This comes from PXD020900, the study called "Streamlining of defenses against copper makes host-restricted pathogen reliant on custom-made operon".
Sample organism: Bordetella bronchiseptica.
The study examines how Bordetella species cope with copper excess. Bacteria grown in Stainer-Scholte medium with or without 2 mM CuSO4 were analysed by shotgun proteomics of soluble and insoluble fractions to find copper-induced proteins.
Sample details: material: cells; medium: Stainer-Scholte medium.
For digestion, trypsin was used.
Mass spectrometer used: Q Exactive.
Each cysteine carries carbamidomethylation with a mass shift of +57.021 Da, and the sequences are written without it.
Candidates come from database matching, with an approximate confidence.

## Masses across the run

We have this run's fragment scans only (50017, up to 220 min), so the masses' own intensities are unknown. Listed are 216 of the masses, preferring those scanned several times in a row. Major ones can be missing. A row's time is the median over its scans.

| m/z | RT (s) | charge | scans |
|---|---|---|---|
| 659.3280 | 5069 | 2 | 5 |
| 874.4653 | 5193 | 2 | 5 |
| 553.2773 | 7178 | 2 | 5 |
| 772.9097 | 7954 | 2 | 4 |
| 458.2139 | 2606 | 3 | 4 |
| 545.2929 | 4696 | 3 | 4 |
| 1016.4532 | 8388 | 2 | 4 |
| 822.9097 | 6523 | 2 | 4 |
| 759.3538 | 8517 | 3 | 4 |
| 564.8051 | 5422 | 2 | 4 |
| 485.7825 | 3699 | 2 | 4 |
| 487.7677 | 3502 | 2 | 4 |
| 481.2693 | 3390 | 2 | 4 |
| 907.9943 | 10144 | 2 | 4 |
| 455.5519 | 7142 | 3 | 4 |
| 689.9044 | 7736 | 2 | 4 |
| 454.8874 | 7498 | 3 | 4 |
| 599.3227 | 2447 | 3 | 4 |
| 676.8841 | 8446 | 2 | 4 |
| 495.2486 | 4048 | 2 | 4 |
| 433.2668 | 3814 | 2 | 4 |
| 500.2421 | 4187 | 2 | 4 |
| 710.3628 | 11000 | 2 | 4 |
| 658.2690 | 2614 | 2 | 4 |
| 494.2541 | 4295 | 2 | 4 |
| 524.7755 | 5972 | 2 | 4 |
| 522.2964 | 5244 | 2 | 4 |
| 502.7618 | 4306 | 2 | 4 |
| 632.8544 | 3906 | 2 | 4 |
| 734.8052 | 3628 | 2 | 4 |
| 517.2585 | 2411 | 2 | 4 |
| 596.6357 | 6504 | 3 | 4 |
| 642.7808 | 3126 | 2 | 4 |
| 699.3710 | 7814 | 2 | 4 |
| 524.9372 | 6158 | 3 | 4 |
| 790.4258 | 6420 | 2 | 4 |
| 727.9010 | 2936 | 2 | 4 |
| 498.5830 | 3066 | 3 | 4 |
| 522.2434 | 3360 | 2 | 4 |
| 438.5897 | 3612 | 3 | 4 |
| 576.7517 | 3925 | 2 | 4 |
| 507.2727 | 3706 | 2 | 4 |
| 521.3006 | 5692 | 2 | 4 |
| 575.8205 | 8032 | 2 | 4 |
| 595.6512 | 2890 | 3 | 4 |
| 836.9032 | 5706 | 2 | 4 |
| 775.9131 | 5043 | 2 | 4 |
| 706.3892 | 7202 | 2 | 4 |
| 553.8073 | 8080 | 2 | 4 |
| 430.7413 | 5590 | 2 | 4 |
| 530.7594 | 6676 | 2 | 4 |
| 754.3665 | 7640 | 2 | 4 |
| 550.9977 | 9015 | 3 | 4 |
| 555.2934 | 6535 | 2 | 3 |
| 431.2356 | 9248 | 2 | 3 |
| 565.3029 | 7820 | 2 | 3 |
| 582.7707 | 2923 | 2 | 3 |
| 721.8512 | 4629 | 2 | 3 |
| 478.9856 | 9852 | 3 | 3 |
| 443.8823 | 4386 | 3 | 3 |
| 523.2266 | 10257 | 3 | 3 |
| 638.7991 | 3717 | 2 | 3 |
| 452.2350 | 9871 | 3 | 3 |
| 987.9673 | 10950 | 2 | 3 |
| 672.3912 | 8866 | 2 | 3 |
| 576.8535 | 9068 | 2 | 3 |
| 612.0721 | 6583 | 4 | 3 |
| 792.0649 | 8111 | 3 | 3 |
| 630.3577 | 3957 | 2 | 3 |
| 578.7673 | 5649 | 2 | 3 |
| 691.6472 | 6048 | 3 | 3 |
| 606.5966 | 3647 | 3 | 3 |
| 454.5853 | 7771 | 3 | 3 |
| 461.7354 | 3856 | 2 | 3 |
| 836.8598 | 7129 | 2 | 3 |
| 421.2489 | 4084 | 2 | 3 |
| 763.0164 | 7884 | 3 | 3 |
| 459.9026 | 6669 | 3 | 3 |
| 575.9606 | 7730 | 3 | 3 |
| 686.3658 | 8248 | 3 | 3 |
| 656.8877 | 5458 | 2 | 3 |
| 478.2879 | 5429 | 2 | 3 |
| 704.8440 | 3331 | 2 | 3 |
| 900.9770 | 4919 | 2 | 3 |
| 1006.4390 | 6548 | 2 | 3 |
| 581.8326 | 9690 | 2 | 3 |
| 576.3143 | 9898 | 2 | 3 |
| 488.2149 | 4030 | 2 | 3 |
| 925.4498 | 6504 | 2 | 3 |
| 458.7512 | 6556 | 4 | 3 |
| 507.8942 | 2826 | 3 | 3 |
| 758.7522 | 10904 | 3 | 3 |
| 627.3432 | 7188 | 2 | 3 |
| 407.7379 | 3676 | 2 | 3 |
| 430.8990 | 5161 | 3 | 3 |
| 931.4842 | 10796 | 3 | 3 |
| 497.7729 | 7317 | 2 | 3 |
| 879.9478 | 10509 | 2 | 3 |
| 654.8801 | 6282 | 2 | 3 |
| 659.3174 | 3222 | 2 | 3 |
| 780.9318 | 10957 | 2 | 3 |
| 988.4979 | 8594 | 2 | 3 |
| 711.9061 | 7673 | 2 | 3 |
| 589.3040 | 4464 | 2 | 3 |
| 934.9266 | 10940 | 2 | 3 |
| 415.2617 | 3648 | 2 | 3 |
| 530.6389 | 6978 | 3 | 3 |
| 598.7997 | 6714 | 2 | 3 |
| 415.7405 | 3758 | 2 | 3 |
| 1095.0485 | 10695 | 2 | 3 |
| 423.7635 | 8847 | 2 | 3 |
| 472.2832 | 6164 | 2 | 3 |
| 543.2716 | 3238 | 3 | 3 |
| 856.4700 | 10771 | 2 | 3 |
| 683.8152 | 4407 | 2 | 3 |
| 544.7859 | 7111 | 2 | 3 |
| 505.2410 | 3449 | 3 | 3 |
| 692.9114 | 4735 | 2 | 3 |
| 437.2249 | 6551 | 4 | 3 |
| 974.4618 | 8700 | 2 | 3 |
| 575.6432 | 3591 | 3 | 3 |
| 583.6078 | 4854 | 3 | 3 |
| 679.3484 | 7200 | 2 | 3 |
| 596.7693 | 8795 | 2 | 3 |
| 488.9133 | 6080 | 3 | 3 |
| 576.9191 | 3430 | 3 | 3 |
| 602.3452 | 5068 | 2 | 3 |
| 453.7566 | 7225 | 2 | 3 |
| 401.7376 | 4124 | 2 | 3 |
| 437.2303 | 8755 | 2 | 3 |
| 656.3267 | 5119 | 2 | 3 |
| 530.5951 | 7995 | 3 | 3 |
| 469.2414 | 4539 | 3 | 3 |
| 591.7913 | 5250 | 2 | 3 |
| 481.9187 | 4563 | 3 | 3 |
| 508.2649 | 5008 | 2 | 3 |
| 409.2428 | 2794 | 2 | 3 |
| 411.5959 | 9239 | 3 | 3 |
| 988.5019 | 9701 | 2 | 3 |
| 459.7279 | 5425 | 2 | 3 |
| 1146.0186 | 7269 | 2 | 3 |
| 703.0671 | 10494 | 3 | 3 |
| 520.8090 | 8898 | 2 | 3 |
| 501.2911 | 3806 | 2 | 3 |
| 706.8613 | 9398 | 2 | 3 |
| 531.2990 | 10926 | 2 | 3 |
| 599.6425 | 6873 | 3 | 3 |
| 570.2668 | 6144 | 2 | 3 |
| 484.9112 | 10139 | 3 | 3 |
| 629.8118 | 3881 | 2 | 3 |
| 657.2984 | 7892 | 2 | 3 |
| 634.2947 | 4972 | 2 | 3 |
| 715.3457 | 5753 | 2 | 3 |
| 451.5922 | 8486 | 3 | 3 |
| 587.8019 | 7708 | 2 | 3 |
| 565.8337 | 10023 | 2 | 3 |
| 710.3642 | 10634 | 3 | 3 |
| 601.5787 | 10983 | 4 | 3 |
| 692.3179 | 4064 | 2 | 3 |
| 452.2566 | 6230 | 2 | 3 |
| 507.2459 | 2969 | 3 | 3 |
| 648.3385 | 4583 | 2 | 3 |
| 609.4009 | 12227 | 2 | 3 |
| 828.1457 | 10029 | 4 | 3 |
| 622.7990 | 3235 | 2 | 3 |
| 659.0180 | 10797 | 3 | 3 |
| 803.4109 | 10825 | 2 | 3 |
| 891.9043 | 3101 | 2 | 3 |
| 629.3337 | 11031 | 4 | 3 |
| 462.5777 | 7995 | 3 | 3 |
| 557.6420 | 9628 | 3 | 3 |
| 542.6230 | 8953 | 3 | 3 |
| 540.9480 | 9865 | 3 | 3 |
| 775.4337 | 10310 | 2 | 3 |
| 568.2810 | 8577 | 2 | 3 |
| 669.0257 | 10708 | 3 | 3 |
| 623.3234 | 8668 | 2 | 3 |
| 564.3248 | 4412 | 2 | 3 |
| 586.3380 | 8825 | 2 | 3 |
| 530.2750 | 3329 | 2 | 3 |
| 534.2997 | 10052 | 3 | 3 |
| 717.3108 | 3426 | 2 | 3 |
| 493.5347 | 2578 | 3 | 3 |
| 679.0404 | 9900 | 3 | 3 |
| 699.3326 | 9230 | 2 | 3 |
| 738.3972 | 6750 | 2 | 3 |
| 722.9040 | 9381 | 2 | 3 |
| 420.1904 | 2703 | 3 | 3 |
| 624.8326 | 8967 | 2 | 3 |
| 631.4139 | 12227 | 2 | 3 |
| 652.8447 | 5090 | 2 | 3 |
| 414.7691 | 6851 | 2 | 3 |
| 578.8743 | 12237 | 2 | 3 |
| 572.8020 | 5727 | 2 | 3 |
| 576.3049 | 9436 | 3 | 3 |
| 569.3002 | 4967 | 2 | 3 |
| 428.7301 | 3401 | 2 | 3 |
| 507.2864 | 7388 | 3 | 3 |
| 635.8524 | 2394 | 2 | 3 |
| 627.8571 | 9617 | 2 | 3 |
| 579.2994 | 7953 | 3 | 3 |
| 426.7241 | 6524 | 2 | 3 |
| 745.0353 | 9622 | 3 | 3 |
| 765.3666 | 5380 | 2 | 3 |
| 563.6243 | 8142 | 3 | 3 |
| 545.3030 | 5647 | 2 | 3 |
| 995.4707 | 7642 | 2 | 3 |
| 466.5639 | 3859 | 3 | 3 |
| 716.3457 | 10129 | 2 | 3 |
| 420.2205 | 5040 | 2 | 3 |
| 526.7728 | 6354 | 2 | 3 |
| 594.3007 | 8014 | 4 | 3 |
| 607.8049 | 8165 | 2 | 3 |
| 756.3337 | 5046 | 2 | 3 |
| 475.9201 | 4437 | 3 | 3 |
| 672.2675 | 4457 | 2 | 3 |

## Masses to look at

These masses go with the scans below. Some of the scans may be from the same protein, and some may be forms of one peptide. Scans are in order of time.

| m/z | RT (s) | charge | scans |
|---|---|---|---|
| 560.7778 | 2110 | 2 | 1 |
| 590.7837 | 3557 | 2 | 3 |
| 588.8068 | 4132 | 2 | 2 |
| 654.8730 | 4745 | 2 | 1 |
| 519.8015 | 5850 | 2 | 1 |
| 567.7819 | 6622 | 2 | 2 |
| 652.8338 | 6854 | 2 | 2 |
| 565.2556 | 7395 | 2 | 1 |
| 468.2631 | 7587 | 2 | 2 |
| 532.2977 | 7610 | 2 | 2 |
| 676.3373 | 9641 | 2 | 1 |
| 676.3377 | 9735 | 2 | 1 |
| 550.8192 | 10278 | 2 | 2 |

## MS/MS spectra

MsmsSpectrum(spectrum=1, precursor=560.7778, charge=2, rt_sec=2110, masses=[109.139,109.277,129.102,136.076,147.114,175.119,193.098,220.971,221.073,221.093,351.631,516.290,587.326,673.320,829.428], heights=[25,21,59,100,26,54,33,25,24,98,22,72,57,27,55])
Marked peaks: 136.076 immonium Y; 221.093 b2; 516.290 y6; 587.326 y7; 829.428 y10; 175.119 y1; 193.098 a2
Peptide: YGAGGQAGGGVAR
Probability correct: 0.90
Close rivals: nothing close
From: D-amino acid dehydrogenase (dadA, Q7WI07)

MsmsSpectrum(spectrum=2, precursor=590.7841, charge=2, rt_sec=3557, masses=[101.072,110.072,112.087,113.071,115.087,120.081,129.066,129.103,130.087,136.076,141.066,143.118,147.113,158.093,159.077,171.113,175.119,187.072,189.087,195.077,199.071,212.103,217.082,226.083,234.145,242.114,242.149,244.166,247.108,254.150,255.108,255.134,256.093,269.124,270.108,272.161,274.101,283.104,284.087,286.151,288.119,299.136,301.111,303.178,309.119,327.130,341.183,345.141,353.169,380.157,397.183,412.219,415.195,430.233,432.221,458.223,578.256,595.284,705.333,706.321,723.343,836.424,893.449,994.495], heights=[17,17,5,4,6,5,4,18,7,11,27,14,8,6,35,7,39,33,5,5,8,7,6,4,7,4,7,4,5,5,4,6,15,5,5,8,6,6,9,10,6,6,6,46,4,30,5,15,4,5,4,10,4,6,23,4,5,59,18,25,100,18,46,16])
Marked peaks: 723.343 y5; 595.284 y4; 303.178 y2; 893.449 y7; 175.119 y1; 159.077 a2; 187.072 b2; 327.130 b4-H2O; 706.321 y5-NH3; 432.221 y3; 836.424 y6; 705.333 y5-H2O; 101.072 immonium Q; 994.495 y8; 345.141 b4; 143.118 int. GI-CO; 136.076 immonium Y; 286.151 y2-NH3; 272.161 int. TGI; 199.071 int. DT-H2O; 242.149 int. IQ; 171.113 int. GI; 158.093 y1-NH3; 430.233 a5; 217.082 int. DT; 288.119 b3; 254.150 int. TGI-H2O; 270.108 b3-H2O; 112.087 immonium R-NH3; 189.087 int. DT-CO; 578.256 y4-NH3; 415.195 y3-NH3; 458.223 b5; 353.169 y5-H2O²⁺
Peptide: ADTGIQYEQR
Probability correct: 0.99
Close rivals: nothing close
From: D-amino acid dehydrogenase (dadA, Q7WI07)

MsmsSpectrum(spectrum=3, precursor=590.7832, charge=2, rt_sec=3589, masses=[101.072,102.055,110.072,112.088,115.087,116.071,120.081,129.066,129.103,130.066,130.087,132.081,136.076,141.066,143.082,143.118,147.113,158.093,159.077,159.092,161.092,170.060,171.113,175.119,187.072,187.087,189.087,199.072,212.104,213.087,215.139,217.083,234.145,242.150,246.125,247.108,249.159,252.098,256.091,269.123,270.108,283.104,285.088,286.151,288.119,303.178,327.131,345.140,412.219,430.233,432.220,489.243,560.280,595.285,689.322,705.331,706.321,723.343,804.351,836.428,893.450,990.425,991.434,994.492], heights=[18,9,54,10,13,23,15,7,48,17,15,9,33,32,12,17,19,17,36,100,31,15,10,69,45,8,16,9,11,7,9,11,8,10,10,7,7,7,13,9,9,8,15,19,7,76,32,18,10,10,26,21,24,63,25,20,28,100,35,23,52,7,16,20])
The same precursor as scan 2. Shared peaks include that scan's y1, y2, y3, y4, y5, y6, y7 and y8.
Marked peaks: 723.343 y5; 303.178 y2; 175.119 y1; 595.285 y4; 893.450 y7; 187.072 b2; 159.077 a2; 136.076 immonium Y; 327.131 b4-H2O; 706.321 y5-NH3; 432.220 y3; 836.428 y6; 489.243 y8-NH3²⁺; 705.331 y5-H2O; 994.492 y8; 286.151 y2-NH3; 101.072 immonium Q; 345.140 b4; 143.118 int. GI-CO; 158.093 y1-NH3; 217.083 int. DT; 112.088 immonium R-NH3; 242.150 int. IQ; 171.113 int. GI; 102.055 immonium E; 270.108 b3-H2O; 199.072 int. DT-H2O; 288.119 b3
Peptide: ADTGIQYEQR
Probability correct: 0.99
Close rivals: nothing close
From: D-amino acid dehydrogenase (dadA, Q7WI07)
Further peaks fit a co-eluting peptide: TSWDEAGEQR [z=2] - 189.087 b2; 560.280 y5; 689.322 y6; 804.351 y7; 990.425 y8

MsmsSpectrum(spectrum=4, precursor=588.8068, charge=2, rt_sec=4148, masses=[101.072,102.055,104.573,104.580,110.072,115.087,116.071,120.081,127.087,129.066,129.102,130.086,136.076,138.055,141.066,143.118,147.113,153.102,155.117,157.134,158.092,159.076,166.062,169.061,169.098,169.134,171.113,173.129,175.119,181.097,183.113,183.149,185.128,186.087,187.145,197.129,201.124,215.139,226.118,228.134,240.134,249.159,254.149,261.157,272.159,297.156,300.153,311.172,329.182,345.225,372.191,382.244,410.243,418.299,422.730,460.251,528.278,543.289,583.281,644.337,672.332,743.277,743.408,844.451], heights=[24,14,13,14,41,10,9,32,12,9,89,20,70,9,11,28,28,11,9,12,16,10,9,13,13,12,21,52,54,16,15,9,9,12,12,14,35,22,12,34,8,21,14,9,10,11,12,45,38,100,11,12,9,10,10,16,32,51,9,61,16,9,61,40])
Marked peaks: 175.119 y1; 311.172 b4-H2O; 329.182 b4; 158.092 y1-NH3; 254.149 b3-H2O; 102.055 immonium E; 157.134 a2; 272.159 b3; 185.128 b2
Peptide: LASGELTAGMAR
Probability correct: 0.45
Close rivals: other (prob. 0.55)
From: DNA-binding protein (BB1687, A0A0H3LKC2), if the peptide is right

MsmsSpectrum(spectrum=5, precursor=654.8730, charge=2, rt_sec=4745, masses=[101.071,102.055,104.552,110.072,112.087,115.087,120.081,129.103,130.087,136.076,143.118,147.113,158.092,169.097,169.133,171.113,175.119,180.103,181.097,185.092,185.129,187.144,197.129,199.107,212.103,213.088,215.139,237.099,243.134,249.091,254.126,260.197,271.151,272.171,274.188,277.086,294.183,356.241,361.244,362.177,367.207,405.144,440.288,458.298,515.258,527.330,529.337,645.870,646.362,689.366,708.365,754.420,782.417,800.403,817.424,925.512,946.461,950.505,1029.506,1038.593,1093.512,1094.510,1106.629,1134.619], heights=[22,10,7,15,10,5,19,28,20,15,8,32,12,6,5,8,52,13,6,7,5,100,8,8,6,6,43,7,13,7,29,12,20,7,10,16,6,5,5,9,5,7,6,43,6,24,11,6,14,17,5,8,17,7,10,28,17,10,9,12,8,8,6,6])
Marked peaks: 175.119 y1; 254.126 b2-NH3; 925.512 y9; 527.330 y5; 271.151 b2; 782.417 b7; 646.362 precursor-NH3²⁺; 1038.593 y10; 158.092 y1-NH3; 102.055 immonium E; 950.505 b9; 112.087 immonium R-NH3; 754.420 a7; 645.870 precursor-H2O²⁺; 1106.629 a11; 1134.619 b11; 356.241 a3; 367.207 b3-NH3
Peptide: NRLPTAEPALAR
Probability correct: 0.90
Close rivals: nothing close
From: D-amino acid dehydrogenase (dadA, Q7WI07)
Further peaks fit a co-eluting peptide: TLM[+15.9949]EQCAPTIK [z=2] - 147.113 y1; 215.139 b2; 260.197 y2; 361.244 y3; 362.177 b3; 458.298 y4; 529.337 y5; 689.366 y6; 817.424 y7; 946.461 y8

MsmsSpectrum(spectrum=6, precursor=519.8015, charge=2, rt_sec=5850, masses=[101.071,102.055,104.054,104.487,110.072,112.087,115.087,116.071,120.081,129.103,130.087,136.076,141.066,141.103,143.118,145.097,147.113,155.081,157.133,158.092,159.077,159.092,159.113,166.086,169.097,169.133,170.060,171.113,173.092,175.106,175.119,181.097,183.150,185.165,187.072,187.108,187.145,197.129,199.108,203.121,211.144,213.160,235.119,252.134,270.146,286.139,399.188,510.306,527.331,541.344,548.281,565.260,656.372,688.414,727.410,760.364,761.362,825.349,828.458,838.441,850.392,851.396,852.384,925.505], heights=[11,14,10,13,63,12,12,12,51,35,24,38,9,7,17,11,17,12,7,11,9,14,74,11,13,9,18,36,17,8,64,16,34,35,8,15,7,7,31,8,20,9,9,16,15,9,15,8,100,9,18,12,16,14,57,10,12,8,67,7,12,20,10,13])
Relative to scan 5, this peptide measures about 270.14 Da lighter. Recurring here: scan 5's y1, y5 and y9.
Marked peaks: 527.331 y5; 828.458 y8; 175.119 y1; 727.410 y7; 183.150 a2; 211.144 b2; 252.134 int. PTA-H2O; 656.372 y6; 270.146 int. PTA; 399.188 int. PTAE; 102.055 immonium E; 925.505 y9; 112.087 immonium R-NH3; 158.092 y1-NH3; 510.306 y5-NH3
Peptide: LPTAEPALAR
Probability correct: 0.99
Close rivals: nothing close
From: D-amino acid dehydrogenase (dadA, Q7WI07)

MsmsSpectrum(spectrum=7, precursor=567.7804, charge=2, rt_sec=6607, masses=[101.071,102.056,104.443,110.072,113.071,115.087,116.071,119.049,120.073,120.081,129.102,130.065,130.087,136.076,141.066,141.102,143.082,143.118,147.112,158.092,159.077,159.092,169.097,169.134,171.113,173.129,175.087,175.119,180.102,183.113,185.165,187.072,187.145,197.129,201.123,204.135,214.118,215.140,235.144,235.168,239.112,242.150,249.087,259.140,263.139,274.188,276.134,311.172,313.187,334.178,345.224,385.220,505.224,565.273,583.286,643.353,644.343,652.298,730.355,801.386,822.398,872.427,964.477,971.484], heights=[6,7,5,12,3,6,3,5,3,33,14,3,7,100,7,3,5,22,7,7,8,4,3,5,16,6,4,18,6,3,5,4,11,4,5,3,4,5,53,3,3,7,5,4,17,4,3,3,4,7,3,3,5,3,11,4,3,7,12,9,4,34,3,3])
Marked peaks: 136.076 immonium Y; 235.144 a2; 872.427 y8; 120.081 immonium F; 143.118 int. VA-CO; 175.119 y1; 263.139 b2; 171.113 int. VA; 730.355 y6; 583.286 y5; 801.386 y7; 158.092 y1-NH3; 242.150 int. VAA; 334.178 b3; 115.087 int. AA-CO; 143.082 int. AA; 259.140 y2-NH3; 565.273 y5-H2O; 276.134 int. AFG; 971.484 y9
Peptide: YVAAFGSYTR
Probability correct: 0.99
Close rivals: nothing close
From: D-amino acid dehydrogenase (dadA, Q7WI07)

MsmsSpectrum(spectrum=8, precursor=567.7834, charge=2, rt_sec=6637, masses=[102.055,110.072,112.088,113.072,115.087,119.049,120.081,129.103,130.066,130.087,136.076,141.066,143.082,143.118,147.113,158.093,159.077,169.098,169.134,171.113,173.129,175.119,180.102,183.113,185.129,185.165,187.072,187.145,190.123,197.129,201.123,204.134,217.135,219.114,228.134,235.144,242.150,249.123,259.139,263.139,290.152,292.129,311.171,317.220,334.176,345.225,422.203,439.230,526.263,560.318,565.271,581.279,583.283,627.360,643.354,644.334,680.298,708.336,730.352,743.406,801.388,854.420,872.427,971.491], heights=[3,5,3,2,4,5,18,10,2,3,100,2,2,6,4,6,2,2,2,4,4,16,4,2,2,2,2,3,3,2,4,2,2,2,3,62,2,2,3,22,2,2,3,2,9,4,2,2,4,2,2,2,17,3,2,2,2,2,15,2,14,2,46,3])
Same precursor as scan 7. Recurring here: that scan's b2, b3, y1, y5, y6, y7, y8 and y9.
Marked peaks: 136.076 immonium Y; 235.144 a2; 872.427 y8; 263.139 b2; 120.081 immonium F; 583.283 y5; 175.119 y1; 730.352 y6; 801.388 y7; 334.176 b3; 158.093 y1-NH3; 143.118 int. VA-CO; 171.113 int. VA; 115.087 int. AA-CO; 526.263 y4; 971.491 y9; 259.139 y2-NH3; 112.088 immonium R-NH3; 242.150 int. VAA; 565.271 y5-H2O; 143.082 int. AA; 422.203 y3-NH3; 292.129 int. FGS; 219.114 int. AF; 290.152 int. AAF; 439.230 y3; 854.420 y8-H2O
Peptide: YVAAFGSYTR
Probability correct: 0.99
Close rivals: nothing close
From: D-amino acid dehydrogenase (dadA, Q7WI07)

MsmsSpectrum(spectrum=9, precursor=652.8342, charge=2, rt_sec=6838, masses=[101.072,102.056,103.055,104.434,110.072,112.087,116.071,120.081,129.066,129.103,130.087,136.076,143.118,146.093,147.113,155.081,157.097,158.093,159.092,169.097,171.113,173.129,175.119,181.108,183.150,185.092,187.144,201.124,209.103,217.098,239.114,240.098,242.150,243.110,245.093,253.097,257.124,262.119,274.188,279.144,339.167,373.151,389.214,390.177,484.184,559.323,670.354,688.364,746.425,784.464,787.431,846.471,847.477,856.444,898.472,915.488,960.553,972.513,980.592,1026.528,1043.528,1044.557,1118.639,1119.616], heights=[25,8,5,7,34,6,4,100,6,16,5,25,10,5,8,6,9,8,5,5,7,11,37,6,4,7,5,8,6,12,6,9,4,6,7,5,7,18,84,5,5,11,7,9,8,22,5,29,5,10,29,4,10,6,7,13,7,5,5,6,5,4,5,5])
Marked peaks: 120.081 immonium F; 274.188 y2; 175.119 y1; 787.431 y7; 688.364 y6; 101.072 immonium Q; 559.323 y5; 262.119 b2; 915.488 y8; 373.151 b3-NH3; 143.118 int. GL-CO; 390.177 b3; 158.093 y1-NH3; 102.056 immonium E; 257.124 int. QQ; 898.472 y8-NH3; 245.093 b2-NH3; 171.113 int. GL; 389.214 y3; 1026.528 y9-NH3; 112.087 immonium R-NH3; 243.110 int. NQ; 670.354 y6-H2O
Peptide: FNQQVEGLDVR
Probability correct: 0.99
Close rivals: nothing close
From: D-amino acid dehydrogenase (dadA, Q7WI07)

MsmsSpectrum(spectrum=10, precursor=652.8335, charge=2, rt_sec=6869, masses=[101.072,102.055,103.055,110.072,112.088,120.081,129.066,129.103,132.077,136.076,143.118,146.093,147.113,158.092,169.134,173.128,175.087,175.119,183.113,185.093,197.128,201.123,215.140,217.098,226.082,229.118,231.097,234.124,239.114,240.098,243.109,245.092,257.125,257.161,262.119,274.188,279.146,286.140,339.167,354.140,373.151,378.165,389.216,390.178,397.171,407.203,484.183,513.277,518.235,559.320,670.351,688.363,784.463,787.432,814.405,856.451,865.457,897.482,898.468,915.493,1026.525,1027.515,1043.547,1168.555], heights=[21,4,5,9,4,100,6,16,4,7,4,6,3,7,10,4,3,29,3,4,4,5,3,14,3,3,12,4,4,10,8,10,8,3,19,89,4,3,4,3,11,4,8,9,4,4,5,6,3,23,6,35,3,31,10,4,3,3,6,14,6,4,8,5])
Same precursor as scan 9. Recurring here: that scan's b3, y1, y2, y3, y5, y6, y7 and y8.
Marked peaks: 120.081 immonium F; 274.188 y2; 688.363 y6; 787.432 y7; 175.119 y1; 559.320 y5; 101.072 immonium Q; 262.119 b2; 915.493 y8; 373.151 b3-NH3; 245.092 b2-NH3; 390.178 b3; 243.109 int. NQ; 1043.547 y9; 257.125 int. QQ; 389.216 y3; 158.092 y1-NH3; 1026.525 y9-NH3; 898.468 y8-NH3; 670.351 y6-H2O; 513.277 y9-H2O²⁺; 201.123 int. VE-CO; 234.124 a2; 112.088 immonium R-NH3; 102.055 immonium E; 286.140 int. VEG; 229.118 int. VE; 257.161 y2-NH3; 518.235 b4; 897.482 y8-H2O
Peptide: FNQQVEGLDVR
Probability correct: 0.99
Close rivals: nothing close
From: D-amino acid dehydrogenase (dadA, Q7WI07)

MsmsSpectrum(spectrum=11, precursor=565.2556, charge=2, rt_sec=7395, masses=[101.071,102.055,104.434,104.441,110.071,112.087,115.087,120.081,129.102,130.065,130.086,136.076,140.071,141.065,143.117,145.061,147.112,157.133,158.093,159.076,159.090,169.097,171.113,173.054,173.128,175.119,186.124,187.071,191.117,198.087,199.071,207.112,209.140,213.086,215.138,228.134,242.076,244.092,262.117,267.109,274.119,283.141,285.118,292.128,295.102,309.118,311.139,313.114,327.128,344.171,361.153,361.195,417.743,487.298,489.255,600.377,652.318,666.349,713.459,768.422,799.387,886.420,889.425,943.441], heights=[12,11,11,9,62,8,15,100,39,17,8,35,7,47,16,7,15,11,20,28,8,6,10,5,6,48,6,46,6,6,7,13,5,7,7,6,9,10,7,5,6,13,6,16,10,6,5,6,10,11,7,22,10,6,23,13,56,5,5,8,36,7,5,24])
Marked peaks: 120.081 immonium F; 652.318 y4; 175.119 y1; 187.071 b2; 799.387 y5; 136.076 immonium Y; 159.076 a2; 943.441 y7; 489.255 y3; 361.195 y2; 158.093 y1-NH3; 292.128 int. YQ; 283.141 int. FY-CO; 101.071 immonium Q; 344.171 y2-NH3; 244.092 b3; 159.090 immonium W; 112.087 immonium R-NH3; 886.420 y6; 145.061 int. GS; 313.114 b4-H2O; 173.054 int. DG; 311.139 int. FY
Peptide: ADGSFYQWR
Probability correct: 0.99
Close rivals: nothing close
From: D-amino acid dehydrogenase (dadA, Q7WI07)

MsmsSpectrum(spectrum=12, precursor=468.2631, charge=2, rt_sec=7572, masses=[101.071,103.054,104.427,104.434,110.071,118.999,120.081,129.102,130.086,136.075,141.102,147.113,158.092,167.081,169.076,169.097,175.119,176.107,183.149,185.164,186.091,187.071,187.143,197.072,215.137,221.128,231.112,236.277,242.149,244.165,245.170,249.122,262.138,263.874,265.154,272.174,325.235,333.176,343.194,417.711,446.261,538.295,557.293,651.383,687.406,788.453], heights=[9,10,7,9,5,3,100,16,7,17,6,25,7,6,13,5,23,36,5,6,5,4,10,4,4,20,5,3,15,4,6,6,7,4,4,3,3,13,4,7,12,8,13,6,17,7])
Marked peaks: 120.081 immonium F; 147.113 y1; 221.128 a2; 687.406 y6; 129.102 y1-H2O; 242.149 int. LQ; 333.176 y3; 557.293 y5-NH3; 446.261 y4; 187.143 int. TL-CO; 101.071 immonium Q; 262.138 y2; 130.086 y1-NH3; 788.453 y7; 249.122 b2; 231.112 b2-H2O; 343.194 int. TLQ; 187.071 int. AD; 215.137 int. TL
Peptide: FTLQLADK
Probability correct: 0.99
Close rivals: nothing close
From: D-amino acid dehydrogenase (dadA, Q7WI07)

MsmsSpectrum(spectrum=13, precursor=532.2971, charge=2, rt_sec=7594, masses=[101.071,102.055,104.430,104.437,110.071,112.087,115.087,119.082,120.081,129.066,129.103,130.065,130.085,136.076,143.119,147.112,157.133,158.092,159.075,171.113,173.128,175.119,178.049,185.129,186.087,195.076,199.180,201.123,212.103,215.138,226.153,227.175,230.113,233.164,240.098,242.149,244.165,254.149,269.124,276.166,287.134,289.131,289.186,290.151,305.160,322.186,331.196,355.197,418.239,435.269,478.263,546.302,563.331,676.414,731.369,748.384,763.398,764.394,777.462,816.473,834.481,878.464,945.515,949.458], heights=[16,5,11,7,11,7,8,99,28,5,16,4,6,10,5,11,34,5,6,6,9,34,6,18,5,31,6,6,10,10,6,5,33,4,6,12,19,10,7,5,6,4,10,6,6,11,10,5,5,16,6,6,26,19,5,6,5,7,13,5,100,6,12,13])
Marked peaks: 834.481 y7; 175.119 y1; 230.113 b2; 120.081 immonium F; 563.331 y4; 676.414 y5; 101.071 immonium Q; 435.269 y3; 777.462 y6; 242.149 int. LQ; 945.515 y8-NH3; 322.186 y2; 215.138 int. TL; 212.103 b2-H2O; 112.087 immonium R-NH3; 269.124 b3-H2O; 305.160 y2-NH3; 546.302 y4-NH3; 287.134 b3; 159.075 int. GT; 158.092 y1-NH3; 186.087 int. QG; 816.473 y7-H2O; 418.239 y3-NH3
Peptide: TQGTLQLFR
Probability correct: 0.99
Close rivals: nothing close
From: D-amino acid dehydrogenase (dadA, Q7WI07)

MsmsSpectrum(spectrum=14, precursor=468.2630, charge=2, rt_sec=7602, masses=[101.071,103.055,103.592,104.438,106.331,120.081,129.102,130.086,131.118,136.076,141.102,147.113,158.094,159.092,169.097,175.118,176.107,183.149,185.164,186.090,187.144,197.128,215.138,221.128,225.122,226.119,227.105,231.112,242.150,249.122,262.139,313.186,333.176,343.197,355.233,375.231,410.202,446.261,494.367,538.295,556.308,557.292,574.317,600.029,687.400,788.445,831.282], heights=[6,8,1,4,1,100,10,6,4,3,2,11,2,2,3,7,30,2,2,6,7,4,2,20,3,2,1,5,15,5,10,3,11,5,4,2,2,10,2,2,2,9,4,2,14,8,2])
Same precursor as scan 12. The peaks in common include scan 12's b2, y1, y2, y3, y4, y6 and y7.
Marked peaks: 120.081 immonium F; 221.128 a2; 242.150 int. LQ; 687.400 y6; 333.176 y3; 147.113 y1; 446.261 y4; 129.102 y1-H2O; 262.139 y2; 557.292 y5-NH3; 788.445 y7; 187.144 int. TL-CO; 130.086 y1-NH3; 101.071 immonium Q; 249.122 b2; 231.112 b2-H2O; 343.197 int. TLQ; 355.233 int. LQL; 574.317 y5; 197.128 int. TL-H2O; 313.186 int. QLA; 556.308 y5-H2O; 215.138 int. TL
Peptide: FTLQLADK
Probability correct: 0.99
Close rivals: nothing close
From: D-amino acid dehydrogenase (dadA, Q7WI07)

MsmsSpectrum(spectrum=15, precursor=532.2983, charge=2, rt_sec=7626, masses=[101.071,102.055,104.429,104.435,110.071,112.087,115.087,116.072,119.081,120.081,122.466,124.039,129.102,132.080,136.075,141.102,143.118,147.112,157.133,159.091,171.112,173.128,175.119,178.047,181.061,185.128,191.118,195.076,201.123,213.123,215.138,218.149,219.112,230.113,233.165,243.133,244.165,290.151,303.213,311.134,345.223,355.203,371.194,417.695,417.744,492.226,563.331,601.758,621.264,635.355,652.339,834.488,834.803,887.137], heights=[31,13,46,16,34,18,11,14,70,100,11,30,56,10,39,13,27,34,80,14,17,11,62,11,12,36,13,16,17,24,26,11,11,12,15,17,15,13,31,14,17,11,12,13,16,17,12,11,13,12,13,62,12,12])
Same precursor as scan 13. The peaks in common include that scan's b2, y1, y4 and y7.
Marked peaks: 120.081 immonium F; 834.488 y7; 175.119 y1; 101.071 immonium Q; 112.087 immonium R-NH3; 417.744 y7²⁺; 230.113 b2; 563.331 y4
Peptide: TQGTLQLFR
Probability correct: 0.80
Close rivals: other (prob. 0.20)
From: D-amino acid dehydrogenase (dadA, Q7WI07), if the peptide is right

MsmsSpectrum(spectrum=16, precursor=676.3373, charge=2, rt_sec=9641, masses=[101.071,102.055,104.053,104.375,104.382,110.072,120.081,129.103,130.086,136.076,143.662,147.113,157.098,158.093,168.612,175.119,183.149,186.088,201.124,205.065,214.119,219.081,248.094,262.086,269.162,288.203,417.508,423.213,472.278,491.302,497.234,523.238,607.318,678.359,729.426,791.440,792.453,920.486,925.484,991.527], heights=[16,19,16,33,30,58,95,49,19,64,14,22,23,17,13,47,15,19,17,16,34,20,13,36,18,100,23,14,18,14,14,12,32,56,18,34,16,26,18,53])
Marked peaks: 288.203 y2; 120.081 immonium F; 678.359 y6; 991.527 y9; 129.103 a2; 175.119 y1; 262.086 int. GGM[+15.9949]; 214.119 b3; 791.440 y7; 607.318 y5; 920.486 y8; 157.098 b2; 219.081 int. M[+15.9949]A; 102.055 immonium E; 158.093 y1-NH3; 205.065 int. GM[+15.9949]; 104.053 immonium M; 497.234 b6-CH4SO
Peptide: VGGM[+15.9949]AELAGFDLR
Probability correct: 0.99
Close rivals: nothing close
From: D-amino acid dehydrogenase (dadA, Q7WI07)

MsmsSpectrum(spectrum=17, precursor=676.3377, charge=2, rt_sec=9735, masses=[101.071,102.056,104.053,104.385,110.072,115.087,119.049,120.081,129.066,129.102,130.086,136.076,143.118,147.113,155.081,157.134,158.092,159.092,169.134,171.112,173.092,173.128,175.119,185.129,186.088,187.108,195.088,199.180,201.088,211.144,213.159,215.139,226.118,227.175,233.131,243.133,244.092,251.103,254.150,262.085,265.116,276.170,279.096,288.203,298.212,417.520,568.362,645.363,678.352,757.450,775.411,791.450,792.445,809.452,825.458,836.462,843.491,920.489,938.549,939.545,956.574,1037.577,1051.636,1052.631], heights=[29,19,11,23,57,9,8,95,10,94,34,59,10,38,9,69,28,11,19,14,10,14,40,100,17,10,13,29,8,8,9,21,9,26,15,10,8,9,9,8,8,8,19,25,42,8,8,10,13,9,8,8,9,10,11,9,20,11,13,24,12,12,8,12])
The same precursor as scan 16, but 2 min later. Shared peaks include scan 16's y1, y2, y6, y7 and y8.
Marked peaks: 120.081 immonium F; 129.102 a2; 175.119 y1; 158.092 y1-NH3; 288.203 y2; 102.056 immonium E; 678.352 y6; 920.489 y8; 104.053 immonium M; 791.450 y7; 262.085 int. GGM[+15.9949]
Peptide: VGGM[+15.9949]AELAGFDLR
Probability correct: 0.90
Close rivals: nothing close
From: D-amino acid dehydrogenase (dadA, Q7WI07)

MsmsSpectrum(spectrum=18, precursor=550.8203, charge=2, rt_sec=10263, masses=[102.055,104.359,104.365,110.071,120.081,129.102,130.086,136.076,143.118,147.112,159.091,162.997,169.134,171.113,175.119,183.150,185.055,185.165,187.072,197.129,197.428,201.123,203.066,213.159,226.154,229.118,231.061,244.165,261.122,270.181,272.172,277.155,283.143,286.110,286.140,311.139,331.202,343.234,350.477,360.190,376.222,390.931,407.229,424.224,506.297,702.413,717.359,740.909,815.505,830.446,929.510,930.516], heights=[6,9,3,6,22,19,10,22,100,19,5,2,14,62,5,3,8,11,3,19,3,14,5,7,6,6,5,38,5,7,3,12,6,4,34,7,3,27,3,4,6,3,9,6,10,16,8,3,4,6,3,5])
Marked peaks: 143.118 a2; 171.113 b2; 286.140 b3; 343.234 y3; 136.076 immonium Y; 147.112 y1; 197.129 int. PV; 129.102 y1-H2O; 702.413 y6; 169.134 int. PV-CO; 201.123 int. LD-CO; 130.086 y1-NH3; 506.297 y4; 229.118 int. LD; 261.122 int. YP; 360.190 int. PVY; 815.505 y7
Peptide: GLDLPVYPVK
Probability correct: 0.95
Close rivals: GLDLPVYVPK (prob. 0.05)
The order of two neighbouring residues is in doubt.
From: D-amino acid dehydrogenase (dadA, Q7WI07)

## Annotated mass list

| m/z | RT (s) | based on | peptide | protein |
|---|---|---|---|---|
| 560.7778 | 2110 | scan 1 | YGAGGQAGGGVAR | dadA |
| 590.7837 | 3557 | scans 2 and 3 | ADTGIQYEQR | dadA |
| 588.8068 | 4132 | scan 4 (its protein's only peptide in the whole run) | LASGELTAGMAR (only a guess) | DNA-binding protein (A0A0H3LKC2), if the peptide is right (rests on one peptide) |
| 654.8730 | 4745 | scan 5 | NRLPTAEPALAR | dadA |
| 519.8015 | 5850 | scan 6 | LPTAEPALAR | dadA |
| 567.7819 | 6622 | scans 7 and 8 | YVAAFGSYTR | dadA |
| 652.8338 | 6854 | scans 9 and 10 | FNQQVEGLDVR | dadA |
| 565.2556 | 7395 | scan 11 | ADGSFYQWR | dadA |
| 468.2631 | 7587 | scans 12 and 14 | FTLQLADK | dadA |
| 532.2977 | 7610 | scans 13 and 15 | TQGTLQLFR | dadA |
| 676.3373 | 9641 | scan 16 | VGGM[+15.9949]AELAGFDLR | dadA |
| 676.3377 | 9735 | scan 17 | VGGM[+15.9949]AELAGFDLR | dadA |
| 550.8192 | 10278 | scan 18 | GLDLPVYPVK | dadA |

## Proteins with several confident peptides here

- Scans 1, 2, 3, 5, 6, 7, 8, 9, 10, 11, 12, 13, 14, 16, 17 and 18: 11 peptides of D-amino acid dehydrogenase (dadA, Q7WI07). These scans cover residues 79-87, 124-142, 170-181, 203-210, 220-230, 249-258, 265-274, 311-323 and 416-428 of its 434 residues. Scan 15 may belong here too.